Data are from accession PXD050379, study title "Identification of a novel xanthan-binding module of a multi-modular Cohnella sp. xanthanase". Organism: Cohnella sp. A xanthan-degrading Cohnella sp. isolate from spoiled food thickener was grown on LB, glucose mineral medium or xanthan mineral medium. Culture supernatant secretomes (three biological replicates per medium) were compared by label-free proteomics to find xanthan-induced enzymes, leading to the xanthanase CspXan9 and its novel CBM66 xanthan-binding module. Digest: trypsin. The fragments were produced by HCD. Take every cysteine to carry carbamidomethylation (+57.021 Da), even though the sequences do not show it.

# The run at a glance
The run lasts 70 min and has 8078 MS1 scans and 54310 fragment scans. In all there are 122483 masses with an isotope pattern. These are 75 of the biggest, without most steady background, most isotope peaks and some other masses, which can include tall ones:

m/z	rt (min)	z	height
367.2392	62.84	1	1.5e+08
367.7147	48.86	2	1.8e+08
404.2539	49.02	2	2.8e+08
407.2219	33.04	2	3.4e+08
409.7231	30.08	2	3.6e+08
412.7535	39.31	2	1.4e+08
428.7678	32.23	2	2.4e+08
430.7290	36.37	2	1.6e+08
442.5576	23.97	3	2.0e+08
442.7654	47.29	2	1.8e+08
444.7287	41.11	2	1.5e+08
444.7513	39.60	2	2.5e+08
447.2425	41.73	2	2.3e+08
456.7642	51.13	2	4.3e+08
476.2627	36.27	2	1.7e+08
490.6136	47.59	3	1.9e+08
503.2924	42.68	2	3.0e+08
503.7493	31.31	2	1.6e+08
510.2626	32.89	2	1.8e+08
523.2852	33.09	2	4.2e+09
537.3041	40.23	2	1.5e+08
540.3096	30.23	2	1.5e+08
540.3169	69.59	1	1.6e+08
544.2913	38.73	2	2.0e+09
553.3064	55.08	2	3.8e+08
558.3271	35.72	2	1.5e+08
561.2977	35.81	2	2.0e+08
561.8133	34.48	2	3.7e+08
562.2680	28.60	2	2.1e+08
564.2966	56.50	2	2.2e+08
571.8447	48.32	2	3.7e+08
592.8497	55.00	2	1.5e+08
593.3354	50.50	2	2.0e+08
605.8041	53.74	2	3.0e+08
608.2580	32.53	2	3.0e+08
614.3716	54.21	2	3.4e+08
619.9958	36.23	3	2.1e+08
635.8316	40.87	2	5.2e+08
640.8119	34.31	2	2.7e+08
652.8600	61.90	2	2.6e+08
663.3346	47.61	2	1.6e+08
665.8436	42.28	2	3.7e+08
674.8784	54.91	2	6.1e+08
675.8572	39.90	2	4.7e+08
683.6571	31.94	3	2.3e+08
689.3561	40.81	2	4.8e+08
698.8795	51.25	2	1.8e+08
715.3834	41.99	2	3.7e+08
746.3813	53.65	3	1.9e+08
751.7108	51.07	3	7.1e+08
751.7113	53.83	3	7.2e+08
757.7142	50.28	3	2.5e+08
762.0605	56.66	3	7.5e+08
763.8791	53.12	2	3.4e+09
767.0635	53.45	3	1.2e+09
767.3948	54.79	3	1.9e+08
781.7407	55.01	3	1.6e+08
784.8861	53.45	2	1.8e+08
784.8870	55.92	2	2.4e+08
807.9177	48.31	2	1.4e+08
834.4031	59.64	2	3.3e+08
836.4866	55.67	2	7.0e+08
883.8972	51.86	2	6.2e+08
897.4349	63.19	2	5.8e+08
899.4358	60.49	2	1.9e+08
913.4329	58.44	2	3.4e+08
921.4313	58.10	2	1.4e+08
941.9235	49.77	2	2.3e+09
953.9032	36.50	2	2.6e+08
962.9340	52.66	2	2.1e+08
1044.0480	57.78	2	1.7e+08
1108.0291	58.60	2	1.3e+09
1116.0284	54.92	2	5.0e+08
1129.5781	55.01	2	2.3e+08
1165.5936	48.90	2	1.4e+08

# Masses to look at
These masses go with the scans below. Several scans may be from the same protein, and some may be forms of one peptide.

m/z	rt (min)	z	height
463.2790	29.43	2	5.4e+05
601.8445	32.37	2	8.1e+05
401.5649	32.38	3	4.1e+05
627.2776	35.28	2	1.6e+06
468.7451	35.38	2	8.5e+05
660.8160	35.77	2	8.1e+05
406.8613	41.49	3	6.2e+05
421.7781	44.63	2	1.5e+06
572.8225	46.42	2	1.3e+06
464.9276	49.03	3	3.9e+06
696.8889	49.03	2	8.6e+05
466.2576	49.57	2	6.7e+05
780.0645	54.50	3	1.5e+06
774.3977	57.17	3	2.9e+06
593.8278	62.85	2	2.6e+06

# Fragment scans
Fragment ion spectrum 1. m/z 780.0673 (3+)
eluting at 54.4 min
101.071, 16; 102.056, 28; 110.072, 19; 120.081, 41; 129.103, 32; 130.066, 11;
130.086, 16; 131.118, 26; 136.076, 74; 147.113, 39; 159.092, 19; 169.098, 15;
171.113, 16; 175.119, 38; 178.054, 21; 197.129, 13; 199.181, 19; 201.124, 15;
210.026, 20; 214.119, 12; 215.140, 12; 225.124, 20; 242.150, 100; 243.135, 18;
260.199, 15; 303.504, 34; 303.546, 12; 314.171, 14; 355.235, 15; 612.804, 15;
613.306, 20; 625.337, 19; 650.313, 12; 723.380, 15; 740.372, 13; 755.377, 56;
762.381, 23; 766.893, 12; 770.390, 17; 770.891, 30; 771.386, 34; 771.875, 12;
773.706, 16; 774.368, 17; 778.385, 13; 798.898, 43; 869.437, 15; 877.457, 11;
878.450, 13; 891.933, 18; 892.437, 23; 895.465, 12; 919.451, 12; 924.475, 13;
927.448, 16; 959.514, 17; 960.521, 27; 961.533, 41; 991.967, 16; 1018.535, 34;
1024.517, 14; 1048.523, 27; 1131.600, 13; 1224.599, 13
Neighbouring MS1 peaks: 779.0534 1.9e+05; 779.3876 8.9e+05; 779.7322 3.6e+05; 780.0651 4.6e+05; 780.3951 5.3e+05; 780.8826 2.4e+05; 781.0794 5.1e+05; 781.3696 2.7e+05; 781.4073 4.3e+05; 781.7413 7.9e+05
Matched peaks: 175.119 y1 +R, 625.337 y5, 740.372 y6 +D, 1024.517 y9 +GNL, 650.313 y11++ +M(+15.99)Q, 755.377 y13++ +PL, 798.898 y14++ +S, 891.933 y15++ +W, 927.448 y16++ +A, 991.967 y17++ +E, 1048.523 y18++ +L, 242.150 b2 +IQ, 355.235 b3 +L, 766.893 y14-CH4SO++, 225.124 b2-NH3, 723.380 b6-H2O, 314.171 internal-LEA, 101.071 Q immonium, 102.056 E immonium, 110.072 H immonium, 159.092 W immonium, 892.437 y15++ 13C
Candidate peptides:
  IQLEAWSPLM(+15.99)QGNLDHEALR with an M+1 precursor 99%

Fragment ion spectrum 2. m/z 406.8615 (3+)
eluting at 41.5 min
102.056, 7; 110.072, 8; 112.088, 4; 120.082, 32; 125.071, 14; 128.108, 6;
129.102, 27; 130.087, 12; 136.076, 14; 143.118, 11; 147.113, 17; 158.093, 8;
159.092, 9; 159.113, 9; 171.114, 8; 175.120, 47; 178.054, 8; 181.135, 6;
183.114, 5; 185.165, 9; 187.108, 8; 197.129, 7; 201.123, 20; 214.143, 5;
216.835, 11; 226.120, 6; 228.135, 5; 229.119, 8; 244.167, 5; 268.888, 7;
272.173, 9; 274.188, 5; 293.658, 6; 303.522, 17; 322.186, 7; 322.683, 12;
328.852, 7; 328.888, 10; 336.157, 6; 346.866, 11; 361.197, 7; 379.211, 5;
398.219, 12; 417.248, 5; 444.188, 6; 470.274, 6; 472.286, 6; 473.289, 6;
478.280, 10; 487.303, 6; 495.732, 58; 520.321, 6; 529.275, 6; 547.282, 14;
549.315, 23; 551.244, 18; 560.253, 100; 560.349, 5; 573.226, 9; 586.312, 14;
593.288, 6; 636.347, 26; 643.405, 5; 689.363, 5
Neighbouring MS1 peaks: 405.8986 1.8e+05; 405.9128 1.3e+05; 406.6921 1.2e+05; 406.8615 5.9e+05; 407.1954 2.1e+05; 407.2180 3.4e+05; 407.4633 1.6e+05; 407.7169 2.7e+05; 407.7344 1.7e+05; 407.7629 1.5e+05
Matched peaks: 175.120 y1 +R, 361.197 y2 +W, 547.282 y3 +W, 495.732 y7++, 560.253 y8++ +E, 229.119 b2 +VE, 158.093 y1-NH3, 551.244 y8-H2O++, 201.123 a2, 102.056 E immonium, 112.088 R-NH3 immonium, 159.092 W immonium
Candidate peptides:
  VEGRDDWWR 85%

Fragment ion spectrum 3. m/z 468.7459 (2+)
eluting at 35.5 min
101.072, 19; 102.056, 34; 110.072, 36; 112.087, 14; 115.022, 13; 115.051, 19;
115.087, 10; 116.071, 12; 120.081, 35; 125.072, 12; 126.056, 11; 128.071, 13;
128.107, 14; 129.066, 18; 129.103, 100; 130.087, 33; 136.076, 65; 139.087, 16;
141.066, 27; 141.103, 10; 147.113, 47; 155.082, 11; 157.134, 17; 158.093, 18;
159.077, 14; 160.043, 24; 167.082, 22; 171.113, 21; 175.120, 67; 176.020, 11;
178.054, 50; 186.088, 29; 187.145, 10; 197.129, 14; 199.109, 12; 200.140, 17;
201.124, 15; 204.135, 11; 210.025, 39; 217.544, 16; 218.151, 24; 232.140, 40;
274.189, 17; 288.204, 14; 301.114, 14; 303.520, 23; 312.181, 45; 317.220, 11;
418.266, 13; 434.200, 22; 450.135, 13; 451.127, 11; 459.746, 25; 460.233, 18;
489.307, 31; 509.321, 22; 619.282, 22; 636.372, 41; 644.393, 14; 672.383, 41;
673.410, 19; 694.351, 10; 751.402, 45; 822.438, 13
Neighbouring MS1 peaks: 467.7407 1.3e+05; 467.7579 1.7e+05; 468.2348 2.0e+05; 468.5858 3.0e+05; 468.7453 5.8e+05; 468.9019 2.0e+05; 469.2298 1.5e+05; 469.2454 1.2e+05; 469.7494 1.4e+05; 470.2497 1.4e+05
Matched peaks: 147.113 y1 +K, 218.151 y2 +A, 317.220 y3 +V, 418.266 y4 +T, 489.307 y5 +A, 636.372 y6 +F, 751.402 y7 +D, 822.438 y8 +A, 115.051 b2 +GG, 186.088 b3 +A, 301.114 b4 +D, 129.103 y1-H2O, 130.087 y1-NH3, 200.140 y2-H2O, 201.124 y2-NH3, 158.093 a3, 460.233 precursor-NH3++, 120.081 F immonium
Candidate peptides:
  GGADFATVAK 99%

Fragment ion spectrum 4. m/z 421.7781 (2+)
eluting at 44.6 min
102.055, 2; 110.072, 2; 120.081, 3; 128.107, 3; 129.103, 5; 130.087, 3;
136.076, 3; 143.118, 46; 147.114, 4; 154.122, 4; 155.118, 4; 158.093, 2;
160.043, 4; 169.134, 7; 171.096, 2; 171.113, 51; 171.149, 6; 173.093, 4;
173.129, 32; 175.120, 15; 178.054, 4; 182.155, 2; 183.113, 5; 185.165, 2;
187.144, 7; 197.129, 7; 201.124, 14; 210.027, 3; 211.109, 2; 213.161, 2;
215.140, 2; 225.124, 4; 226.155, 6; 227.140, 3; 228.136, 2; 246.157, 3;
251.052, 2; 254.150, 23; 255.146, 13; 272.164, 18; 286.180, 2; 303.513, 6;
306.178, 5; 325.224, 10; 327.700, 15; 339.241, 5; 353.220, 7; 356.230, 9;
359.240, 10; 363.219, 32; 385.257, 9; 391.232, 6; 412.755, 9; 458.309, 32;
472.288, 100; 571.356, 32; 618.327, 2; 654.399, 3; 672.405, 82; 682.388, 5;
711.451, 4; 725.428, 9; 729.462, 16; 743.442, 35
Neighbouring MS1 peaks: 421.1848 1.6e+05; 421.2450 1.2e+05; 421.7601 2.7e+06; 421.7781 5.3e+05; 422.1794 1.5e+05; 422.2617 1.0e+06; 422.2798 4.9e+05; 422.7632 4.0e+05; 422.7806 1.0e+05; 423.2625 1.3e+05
Matched peaks: 175.120 y1 +R, 246.157 y2 +A, 359.240 y3 +L, 458.309 y4 +V, 729.462 y7 +GTI, 171.113 b2 +LG, 272.164 b3 +T, 158.093 y1-NH3, 711.451 y7-H2O, 356.230 y7-H2O++, 254.150 b3-H2O, 143.118 a2
Candidate peptides:
  LGTIVLAR 99%

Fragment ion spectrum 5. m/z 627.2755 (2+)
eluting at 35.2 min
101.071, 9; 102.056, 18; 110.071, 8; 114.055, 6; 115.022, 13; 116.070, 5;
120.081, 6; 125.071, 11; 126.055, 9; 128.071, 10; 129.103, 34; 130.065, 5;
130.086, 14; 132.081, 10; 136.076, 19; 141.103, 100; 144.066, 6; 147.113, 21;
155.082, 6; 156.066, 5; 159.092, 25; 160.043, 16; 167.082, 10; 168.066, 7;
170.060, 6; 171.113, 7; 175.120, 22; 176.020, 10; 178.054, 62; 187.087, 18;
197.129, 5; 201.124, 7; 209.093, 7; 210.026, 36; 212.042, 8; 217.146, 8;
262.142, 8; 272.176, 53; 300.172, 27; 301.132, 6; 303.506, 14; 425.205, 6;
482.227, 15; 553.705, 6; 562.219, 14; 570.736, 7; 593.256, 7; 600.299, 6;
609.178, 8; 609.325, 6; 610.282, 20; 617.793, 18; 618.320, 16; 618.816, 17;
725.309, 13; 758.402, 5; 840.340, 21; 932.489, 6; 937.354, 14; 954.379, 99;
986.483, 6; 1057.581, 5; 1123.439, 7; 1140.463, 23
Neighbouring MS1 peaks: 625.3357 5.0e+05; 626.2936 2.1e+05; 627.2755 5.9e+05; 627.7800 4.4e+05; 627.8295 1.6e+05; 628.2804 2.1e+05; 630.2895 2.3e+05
Matched peaks: 147.113 y1 +K, 262.142 y2 +D, 425.205 y3 +Y, 482.227 y4 +G, 610.282 y5 +Q, 725.309 y6 +D, 840.340 y7 +D, 954.379 y8 +N, 1140.463 y9 +W, 570.736 y9++, 300.172 b2 +IW, 129.103 y1-H2O, 130.086 y1-NH3, 593.256 y5-NH3, 937.354 y8-NH3, 1123.439 y9-NH3, 562.219 y9-NH3++, 272.176 a2, 301.132 internal-WN, 101.071 Q immonium, 136.076 Y immonium, 159.092 W immonium
Candidate peptides:
  IWNDDQGYDK 99%

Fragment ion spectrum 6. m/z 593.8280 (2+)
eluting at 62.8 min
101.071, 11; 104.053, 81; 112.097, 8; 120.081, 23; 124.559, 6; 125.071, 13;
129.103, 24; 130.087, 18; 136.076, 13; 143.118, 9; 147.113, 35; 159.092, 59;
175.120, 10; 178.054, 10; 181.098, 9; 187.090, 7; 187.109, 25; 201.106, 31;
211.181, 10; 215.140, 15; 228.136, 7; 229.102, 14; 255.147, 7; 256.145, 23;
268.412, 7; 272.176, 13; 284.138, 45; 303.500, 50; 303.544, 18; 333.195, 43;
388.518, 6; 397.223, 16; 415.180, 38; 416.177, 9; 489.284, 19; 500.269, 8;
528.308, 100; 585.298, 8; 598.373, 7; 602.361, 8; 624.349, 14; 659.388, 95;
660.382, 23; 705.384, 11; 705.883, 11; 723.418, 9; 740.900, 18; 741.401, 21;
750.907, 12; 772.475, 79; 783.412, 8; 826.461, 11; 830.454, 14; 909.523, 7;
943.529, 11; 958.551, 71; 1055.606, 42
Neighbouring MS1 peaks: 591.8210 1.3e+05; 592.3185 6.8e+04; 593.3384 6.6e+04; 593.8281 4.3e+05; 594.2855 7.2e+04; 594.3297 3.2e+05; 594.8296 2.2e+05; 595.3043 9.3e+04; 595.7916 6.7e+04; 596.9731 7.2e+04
Matched peaks: 147.113 y1 +K, 333.195 y2 +W, 489.284 y4 +GV, 602.361 y5 +L, 659.388 y6 +G, 772.475 y7 +L, 958.551 y8 +W, 1055.606 y9 +P, 528.308 y9++, 229.102 b2 +MP, 415.180 b3 +W, 129.103 y1-H2O, 130.087 y1-NH3, 201.106 a2, 228.136 internal-GLG, 256.145 internal-PW-CO, 284.138 internal-PW, 397.223 internal-PWL, 624.349 internal-PWLGLG, 104.053 M immonium, 159.092 W immonium
Candidate peptides:
  MPWLGLGVWK 99%

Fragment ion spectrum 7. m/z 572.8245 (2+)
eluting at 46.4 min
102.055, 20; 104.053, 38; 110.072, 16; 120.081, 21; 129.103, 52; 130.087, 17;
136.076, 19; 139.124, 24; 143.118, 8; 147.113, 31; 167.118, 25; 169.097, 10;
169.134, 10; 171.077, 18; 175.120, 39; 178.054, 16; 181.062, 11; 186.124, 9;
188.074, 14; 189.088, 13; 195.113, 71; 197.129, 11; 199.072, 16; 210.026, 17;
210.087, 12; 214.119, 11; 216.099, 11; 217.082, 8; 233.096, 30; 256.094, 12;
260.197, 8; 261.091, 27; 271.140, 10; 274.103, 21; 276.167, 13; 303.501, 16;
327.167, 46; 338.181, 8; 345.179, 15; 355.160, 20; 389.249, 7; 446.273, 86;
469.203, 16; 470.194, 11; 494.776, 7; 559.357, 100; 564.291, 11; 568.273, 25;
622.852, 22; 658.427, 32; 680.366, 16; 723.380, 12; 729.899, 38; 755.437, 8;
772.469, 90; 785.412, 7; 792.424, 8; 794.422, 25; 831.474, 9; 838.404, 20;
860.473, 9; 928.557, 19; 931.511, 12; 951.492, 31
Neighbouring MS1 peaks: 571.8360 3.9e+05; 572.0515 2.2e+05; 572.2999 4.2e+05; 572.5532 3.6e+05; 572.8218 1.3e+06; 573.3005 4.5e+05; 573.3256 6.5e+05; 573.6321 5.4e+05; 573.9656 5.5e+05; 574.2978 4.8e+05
Matched peaks: 175.120 y1 +R, 276.167 y2 +T, 389.249 y3 +L, 446.273 y4 +G, 559.357 y5 +I, 658.427 y6 +V, 772.469 y7 +N, 928.557 y9 +GV, 217.082 b2 +ES, 274.103 b3 +G, 755.437 y7-NH3, 199.072 b2-H2O, 256.094 b3-H2O, 355.160 b4-H2O, 469.203 b5-H2O, 470.194 b5-NH3, 568.273 b6-H2O, 102.055 a1, 189.088 a2, 271.140 internal-GVN
Candidate peptides:
  ESGVNVIGLTR 99%

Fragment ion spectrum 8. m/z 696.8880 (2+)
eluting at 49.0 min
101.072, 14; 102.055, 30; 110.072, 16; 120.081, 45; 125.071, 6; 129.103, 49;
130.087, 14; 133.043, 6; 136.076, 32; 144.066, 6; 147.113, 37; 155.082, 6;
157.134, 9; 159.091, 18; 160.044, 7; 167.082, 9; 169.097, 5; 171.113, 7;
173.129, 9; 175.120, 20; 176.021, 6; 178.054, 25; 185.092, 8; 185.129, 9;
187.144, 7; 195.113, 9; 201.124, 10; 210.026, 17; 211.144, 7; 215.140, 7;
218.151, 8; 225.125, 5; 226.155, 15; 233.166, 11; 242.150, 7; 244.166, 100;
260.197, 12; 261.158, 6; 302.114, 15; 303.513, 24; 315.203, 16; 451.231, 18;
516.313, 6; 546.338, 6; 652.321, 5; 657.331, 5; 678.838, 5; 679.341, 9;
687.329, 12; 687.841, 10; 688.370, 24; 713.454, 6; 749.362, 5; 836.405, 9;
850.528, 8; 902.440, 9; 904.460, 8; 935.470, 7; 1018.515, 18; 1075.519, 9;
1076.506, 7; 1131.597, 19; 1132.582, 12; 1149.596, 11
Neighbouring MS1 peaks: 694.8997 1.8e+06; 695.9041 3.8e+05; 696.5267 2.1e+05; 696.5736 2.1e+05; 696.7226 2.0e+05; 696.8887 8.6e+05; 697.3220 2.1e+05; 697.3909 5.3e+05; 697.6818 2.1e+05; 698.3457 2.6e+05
Matched peaks: 147.113 y1 +K, 244.166 y2 +P, 713.454 y7, 850.528 y8 +H, 546.338 y10++ +IQ, 302.114 b2 +WD, 836.405 b7, 935.470 b8 +V, 1149.596 b10 +TI, 129.103 y1-H2O, 130.087 y1-NH3, 226.155 y2-H2O, 1018.515 b9-H2O, 1131.597 b10-H2O, 1132.582 b10-NH3, 688.370 precursor-NH3++, 101.072 Q immonium, 110.072 H immonium, 159.091 W immonium
Candidate peptides:
  WDIQHGVVTIPK 99%

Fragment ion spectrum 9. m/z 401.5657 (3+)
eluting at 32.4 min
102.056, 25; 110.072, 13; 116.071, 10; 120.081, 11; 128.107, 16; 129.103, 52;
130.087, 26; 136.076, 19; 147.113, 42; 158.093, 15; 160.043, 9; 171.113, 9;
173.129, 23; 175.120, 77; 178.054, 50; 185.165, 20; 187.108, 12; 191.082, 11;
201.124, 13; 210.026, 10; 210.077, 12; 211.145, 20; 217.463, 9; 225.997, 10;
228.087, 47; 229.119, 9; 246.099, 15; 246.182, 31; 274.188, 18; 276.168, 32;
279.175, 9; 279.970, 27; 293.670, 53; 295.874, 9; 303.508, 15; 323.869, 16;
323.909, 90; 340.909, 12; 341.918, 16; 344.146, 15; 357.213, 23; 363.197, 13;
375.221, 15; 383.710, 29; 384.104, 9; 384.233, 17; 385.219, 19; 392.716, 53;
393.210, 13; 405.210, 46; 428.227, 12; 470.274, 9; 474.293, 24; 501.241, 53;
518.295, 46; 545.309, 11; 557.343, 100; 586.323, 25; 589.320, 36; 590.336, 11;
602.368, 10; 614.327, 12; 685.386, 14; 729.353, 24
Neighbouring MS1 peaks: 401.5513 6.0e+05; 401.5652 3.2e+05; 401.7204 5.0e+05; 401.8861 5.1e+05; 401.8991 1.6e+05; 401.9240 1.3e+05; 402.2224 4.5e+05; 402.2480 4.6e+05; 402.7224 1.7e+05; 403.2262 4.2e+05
Matched peaks: 175.120 y1 +R, 276.168 y2 +T, 405.210 y3 +E, 518.295 y4 +I, 586.323 b6, 685.386 b7 +V, 158.093 y1-NH3, 102.056 E immonium
Candidate peptides:
  KLESAGVIETR 99%

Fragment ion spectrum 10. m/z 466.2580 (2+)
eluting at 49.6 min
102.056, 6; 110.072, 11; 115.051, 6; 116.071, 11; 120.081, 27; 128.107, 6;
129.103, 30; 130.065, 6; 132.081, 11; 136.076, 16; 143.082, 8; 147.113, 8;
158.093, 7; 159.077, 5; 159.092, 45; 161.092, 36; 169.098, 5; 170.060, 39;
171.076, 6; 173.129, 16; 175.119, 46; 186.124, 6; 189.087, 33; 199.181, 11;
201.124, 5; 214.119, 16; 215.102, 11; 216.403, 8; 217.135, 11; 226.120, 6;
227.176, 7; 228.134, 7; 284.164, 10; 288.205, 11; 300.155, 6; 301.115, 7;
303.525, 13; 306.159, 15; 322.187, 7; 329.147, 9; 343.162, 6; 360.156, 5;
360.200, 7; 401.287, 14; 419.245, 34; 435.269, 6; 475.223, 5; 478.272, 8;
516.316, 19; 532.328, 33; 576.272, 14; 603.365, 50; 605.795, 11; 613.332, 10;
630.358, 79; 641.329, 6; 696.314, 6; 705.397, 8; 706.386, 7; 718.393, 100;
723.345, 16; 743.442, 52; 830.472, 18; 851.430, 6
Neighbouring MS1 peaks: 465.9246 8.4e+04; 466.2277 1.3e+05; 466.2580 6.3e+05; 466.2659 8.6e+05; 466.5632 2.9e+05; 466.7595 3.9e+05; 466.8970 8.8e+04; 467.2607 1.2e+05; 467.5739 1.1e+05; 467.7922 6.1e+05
Matched peaks: 175.119 y1 +R, 306.159 y2 +M, 419.245 y3 +L, 532.328 y4 +L, 603.365 y5 +A, 718.393 y6 +D, 115.051 b2 +GG, 214.119 b3 +V, 329.147 b4 +D, 158.093 y1-NH3, 186.124 a3, 300.155 internal-DAL, 343.162 internal-GVDA
Candidate peptides:
  GGVDALLMR 99%

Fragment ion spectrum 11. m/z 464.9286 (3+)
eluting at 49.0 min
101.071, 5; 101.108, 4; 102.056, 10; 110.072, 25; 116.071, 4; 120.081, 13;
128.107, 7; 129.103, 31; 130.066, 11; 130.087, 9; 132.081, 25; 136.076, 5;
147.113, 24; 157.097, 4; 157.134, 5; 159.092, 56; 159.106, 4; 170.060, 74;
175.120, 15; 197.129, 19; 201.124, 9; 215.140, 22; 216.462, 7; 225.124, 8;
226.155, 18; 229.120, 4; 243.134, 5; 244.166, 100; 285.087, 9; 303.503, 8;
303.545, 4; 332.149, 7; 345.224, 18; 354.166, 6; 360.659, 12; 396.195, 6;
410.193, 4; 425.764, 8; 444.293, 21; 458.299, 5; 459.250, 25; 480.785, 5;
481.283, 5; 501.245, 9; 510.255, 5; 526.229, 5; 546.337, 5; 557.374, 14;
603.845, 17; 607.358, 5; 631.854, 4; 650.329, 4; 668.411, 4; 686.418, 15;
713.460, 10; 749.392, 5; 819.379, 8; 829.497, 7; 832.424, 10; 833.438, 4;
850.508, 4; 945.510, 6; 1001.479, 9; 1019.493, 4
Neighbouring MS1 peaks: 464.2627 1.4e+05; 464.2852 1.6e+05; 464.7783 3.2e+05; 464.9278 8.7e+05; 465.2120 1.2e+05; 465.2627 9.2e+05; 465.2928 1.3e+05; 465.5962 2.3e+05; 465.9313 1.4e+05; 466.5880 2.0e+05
The same neutral mass as scan 8, at another charge and at about the same time. Shared peaks include scan 8's y1, y2, y7, y8 and y10++.
Matched peaks: 147.113 y1 +K, 244.166 y2 +P, 458.299 y4 +TI, 557.374 y5 +V, 713.460 y7 +GV, 850.508 y8 +H, 425.764 y8++, 546.337 y10++ +IQ, 603.845 y11++ +D, 129.103 y1-H2O, 130.087 y1-NH3, 226.155 y2-H2O, 480.785 y9-H2O++, 481.283 y9-NH3++, 526.229 b4-NH3, 332.149 b5-NH3++, 360.659 b6-NH3++, 819.379 b7-NH3, 410.193 b7-NH3++, 1019.493 b9-NH3, 510.255 b9-NH3++, 459.250 precursor-NH3+++, 157.097 internal-GV, 197.129 internal-TI-H2O, 201.124 internal-VT, 215.140 internal-TI, 229.120 internal-DI, 101.071 Q immonium, 101.108 K immonium, 110.072 H immonium, 159.092 W immonium
Candidate peptides:
  WDIQHGVVTIPK 99%

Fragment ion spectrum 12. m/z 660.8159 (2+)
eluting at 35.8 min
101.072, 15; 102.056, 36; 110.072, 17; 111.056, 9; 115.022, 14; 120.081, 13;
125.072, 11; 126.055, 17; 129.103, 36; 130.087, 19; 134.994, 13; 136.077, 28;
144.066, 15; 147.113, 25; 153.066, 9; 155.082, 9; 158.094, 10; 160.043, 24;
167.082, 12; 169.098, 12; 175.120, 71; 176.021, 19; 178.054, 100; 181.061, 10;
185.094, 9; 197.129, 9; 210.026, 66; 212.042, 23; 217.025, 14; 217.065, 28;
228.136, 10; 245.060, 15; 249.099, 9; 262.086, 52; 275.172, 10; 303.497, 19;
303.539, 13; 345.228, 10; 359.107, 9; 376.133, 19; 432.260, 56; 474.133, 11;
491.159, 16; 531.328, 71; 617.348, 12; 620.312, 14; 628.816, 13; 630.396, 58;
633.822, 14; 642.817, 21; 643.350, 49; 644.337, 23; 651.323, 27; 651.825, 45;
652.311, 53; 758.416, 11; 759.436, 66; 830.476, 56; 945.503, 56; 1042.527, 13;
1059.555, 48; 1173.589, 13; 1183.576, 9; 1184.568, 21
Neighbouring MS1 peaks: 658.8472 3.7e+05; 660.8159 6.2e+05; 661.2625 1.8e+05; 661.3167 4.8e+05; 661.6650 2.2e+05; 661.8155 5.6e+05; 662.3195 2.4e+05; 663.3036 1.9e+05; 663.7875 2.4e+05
Matched peaks: 175.120 y1 +R, 345.228 y3 +AV, 432.260 y4 +S, 531.328 y5 +V, 630.396 y6 +V, 1173.589 y11, 158.094 y1-NH3, 245.060 b2-H2O, 359.107 b3-H2O, 474.133 b4-H2O, 628.816 precursor-CH4SO++, 652.311 precursor-NH3++, 101.072 Q immonium
Candidate peptides:
  M(+15.99)DNDAQVVSAVR 65%
  M(+15.99)NDDAQVVSAVR 25%
These differ by one swap of neighbours.

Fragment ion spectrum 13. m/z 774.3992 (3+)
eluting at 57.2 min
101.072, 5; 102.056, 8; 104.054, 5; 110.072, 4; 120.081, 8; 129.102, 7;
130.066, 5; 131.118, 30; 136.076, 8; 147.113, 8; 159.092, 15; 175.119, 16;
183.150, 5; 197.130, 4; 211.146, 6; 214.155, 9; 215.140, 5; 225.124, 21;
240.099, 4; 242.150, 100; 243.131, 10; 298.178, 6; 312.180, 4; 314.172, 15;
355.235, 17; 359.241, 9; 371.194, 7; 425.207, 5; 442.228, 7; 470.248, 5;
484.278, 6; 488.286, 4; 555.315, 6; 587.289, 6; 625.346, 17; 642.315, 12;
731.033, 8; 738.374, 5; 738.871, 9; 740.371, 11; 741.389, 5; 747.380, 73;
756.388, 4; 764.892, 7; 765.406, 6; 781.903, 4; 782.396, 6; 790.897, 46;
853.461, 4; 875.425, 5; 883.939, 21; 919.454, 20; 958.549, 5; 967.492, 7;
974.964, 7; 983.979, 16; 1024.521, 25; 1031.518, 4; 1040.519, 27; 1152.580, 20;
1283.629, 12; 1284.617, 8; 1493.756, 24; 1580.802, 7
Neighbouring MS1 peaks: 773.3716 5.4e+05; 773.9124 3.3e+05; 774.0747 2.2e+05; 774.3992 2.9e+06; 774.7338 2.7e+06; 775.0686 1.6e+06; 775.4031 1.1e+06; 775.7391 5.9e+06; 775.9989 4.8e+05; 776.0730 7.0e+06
Matched peaks: 175.119 y1 +R, 359.241 y3 +AL, 488.286 y4 +E, 625.346 y5 +H, 740.371 y6 +D, 853.461 y7 +L, 967.492 y8 +N, 1024.521 y9 +G, 1152.580 y10 +Q, 1283.629 y11 +M, 642.315 y11++, 1493.756 y13 +PL, 747.380 y13++, 1580.802 y14 +S, 790.897 y14++, 883.939 y15++ +W, 919.454 y16++ +A, 983.979 y17++ +E, 1040.519 y18++ +L, 242.150 b2 +IQ, 355.235 b3 +L, 484.278 b4 +E, 555.315 b5 +A, 741.389 b6 +W, 738.374 y13-H2O++, 738.871 y13-NH3++, 875.425 y15-NH3++, 974.964 y17-H2O++, 1031.518 y18-H2O++, 225.124 b2-NH3, 214.155 a2, 183.150 internal-PL-CO, 211.146 internal-PL, 298.178 internal-SPL, 314.172 internal-LEA, 371.194 internal-QLE, 442.228 internal-QLEA, 470.248 internal-PLMQ, 101.072 Q immonium, 102.056 E immonium, 104.054 M immonium, 110.072 H immonium, 159.092 W immonium
Candidate peptides:
  IQLEAWSPLMQGNLDHEALR 99%

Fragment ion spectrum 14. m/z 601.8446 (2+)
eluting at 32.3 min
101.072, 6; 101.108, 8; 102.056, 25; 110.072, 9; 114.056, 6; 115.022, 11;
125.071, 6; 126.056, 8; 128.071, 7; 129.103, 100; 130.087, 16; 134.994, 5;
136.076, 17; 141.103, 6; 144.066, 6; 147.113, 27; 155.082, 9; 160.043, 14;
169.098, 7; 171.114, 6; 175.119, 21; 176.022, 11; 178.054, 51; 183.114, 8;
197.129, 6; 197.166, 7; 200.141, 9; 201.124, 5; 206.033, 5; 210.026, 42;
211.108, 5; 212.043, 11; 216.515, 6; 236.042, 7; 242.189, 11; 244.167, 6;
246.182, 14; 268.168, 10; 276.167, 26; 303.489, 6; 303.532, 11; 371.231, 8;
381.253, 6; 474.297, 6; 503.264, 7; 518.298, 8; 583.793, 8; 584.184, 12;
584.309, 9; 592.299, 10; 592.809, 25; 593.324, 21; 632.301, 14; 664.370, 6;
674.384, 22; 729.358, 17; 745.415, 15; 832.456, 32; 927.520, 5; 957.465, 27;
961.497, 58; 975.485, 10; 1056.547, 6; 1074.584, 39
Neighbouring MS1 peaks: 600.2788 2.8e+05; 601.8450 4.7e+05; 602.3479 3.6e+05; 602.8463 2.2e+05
The same neutral mass as scan 9, in a different charge state and at about the same time. The peaks in common include that scan's y1, y2 and y4.
Matched peaks: 175.119 y1 +R, 276.167 y2 +T, 518.298 y4 +IE, 674.384 y6 +GV, 745.415 y7 +A, 832.456 y8 +S, 961.497 y9 +E, 1074.584 y10 +L, 242.189 b2 +KL, 371.231 b3 +E, 927.520 b9, 101.108 a1, 593.324 precursor-NH3++, 102.056 E immonium
Candidate peptides:
  KLESAGVIETR 99%

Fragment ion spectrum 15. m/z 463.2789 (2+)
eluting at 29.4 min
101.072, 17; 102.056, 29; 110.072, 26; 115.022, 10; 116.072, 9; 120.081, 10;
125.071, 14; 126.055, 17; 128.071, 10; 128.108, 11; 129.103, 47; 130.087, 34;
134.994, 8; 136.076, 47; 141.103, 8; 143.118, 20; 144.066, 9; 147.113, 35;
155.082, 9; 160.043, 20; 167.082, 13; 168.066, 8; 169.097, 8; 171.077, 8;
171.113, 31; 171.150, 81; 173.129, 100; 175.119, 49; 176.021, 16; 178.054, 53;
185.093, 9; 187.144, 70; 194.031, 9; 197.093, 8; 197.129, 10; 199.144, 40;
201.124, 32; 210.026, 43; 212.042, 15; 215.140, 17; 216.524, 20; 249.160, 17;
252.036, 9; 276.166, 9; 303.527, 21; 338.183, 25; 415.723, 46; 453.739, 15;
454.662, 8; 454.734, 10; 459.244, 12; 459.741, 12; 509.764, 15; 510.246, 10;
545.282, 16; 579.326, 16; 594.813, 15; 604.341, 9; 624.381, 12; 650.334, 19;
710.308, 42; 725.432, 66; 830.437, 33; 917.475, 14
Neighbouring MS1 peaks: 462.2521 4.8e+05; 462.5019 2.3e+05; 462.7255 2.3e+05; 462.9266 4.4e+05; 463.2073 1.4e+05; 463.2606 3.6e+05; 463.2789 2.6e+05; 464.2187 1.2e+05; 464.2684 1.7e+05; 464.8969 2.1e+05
Matched peaks: 147.113 y1 +K, 624.381 y6, 725.432 y7 +T, 201.124 b2 +TV, 129.103 y1-H2O, 130.087 y1-NH3, 173.129 a2, 110.072 H immonium
Candidate peptides:
  TVTGLAHVK 40%

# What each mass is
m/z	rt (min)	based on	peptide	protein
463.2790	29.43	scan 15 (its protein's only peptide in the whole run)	TVTGLAHVK (only a guess)	dapG, if the peptide is right (rests on one peptide)
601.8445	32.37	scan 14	KLESAGVIETR	codY
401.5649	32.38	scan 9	KLESAGVIETR	codY
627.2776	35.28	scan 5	IWNDDQGYDK	Aldo/keto reductase (A0ABT6TF31)
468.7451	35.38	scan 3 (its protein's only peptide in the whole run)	GGADFATVAK	peptidylprolyl isomerase (A0ABT6TEX0) (rests on one peptide)
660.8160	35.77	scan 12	M(+15.99)DNDAQVVSAVR (uncertain)	Aldo/keto reductase (A0ABT6TF31), if the peptide is right
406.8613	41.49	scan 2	VEGRDDWWR	Cbb3-type cytochrome c oxidase subunit I (A0ABT6TW39)
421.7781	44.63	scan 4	LGTIVLAR	codY
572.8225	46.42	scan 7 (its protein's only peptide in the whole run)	ESGVNVIGLTR	mtrB (rests on one peptide)
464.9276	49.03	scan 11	WDIQHGVVTIPK	Aldo/keto reductase (A0ABT6TF31)
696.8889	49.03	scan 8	WDIQHGVVTIPK	Aldo/keto reductase (A0ABT6TF31)
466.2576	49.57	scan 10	GGVDALLMR	Cbb3-type cytochrome c oxidase subunit I (A0ABT6TW39)
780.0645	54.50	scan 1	IQLEAWSPLM(+15.99)QGNLDHEALR with an M+1 precursor	Aldo/keto reductase (A0ABT6TF31)
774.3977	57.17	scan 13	IQLEAWSPLMQGNLDHEALR	Aldo/keto reductase (A0ABT6TF31)
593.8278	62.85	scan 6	MPWLGLGVWK	Aldo/keto reductase (A0ABT6TF31)

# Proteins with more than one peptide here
- Scans 1, 5, 6, 8, 11 and 13: 4 peptides of Aldo/keto reductase (KB449_10050, A0ABT6TF31, Cohnella hashimotonis). These scans cover residues 17-26, 80-89, 184-203 and 220-231 of its 275 residues. Scan 12 may belong here too.
- Scans 2 and 10: 2 peptides of Cbb3-type cytochrome c oxidase subunit I (KB449_34965, A0ABT6TW39, Cohnella hashimotonis). These scans cover residues 72-80 and 554-562 of its 652 residues.
- Scans 4, 9 and 14: 2 peptides of Global transcriptional regulator CodY (codY, A0ABT6THA8, Cohnella hashimotonis). These scans cover residues 123-130 and 223-233 of its 258 residues.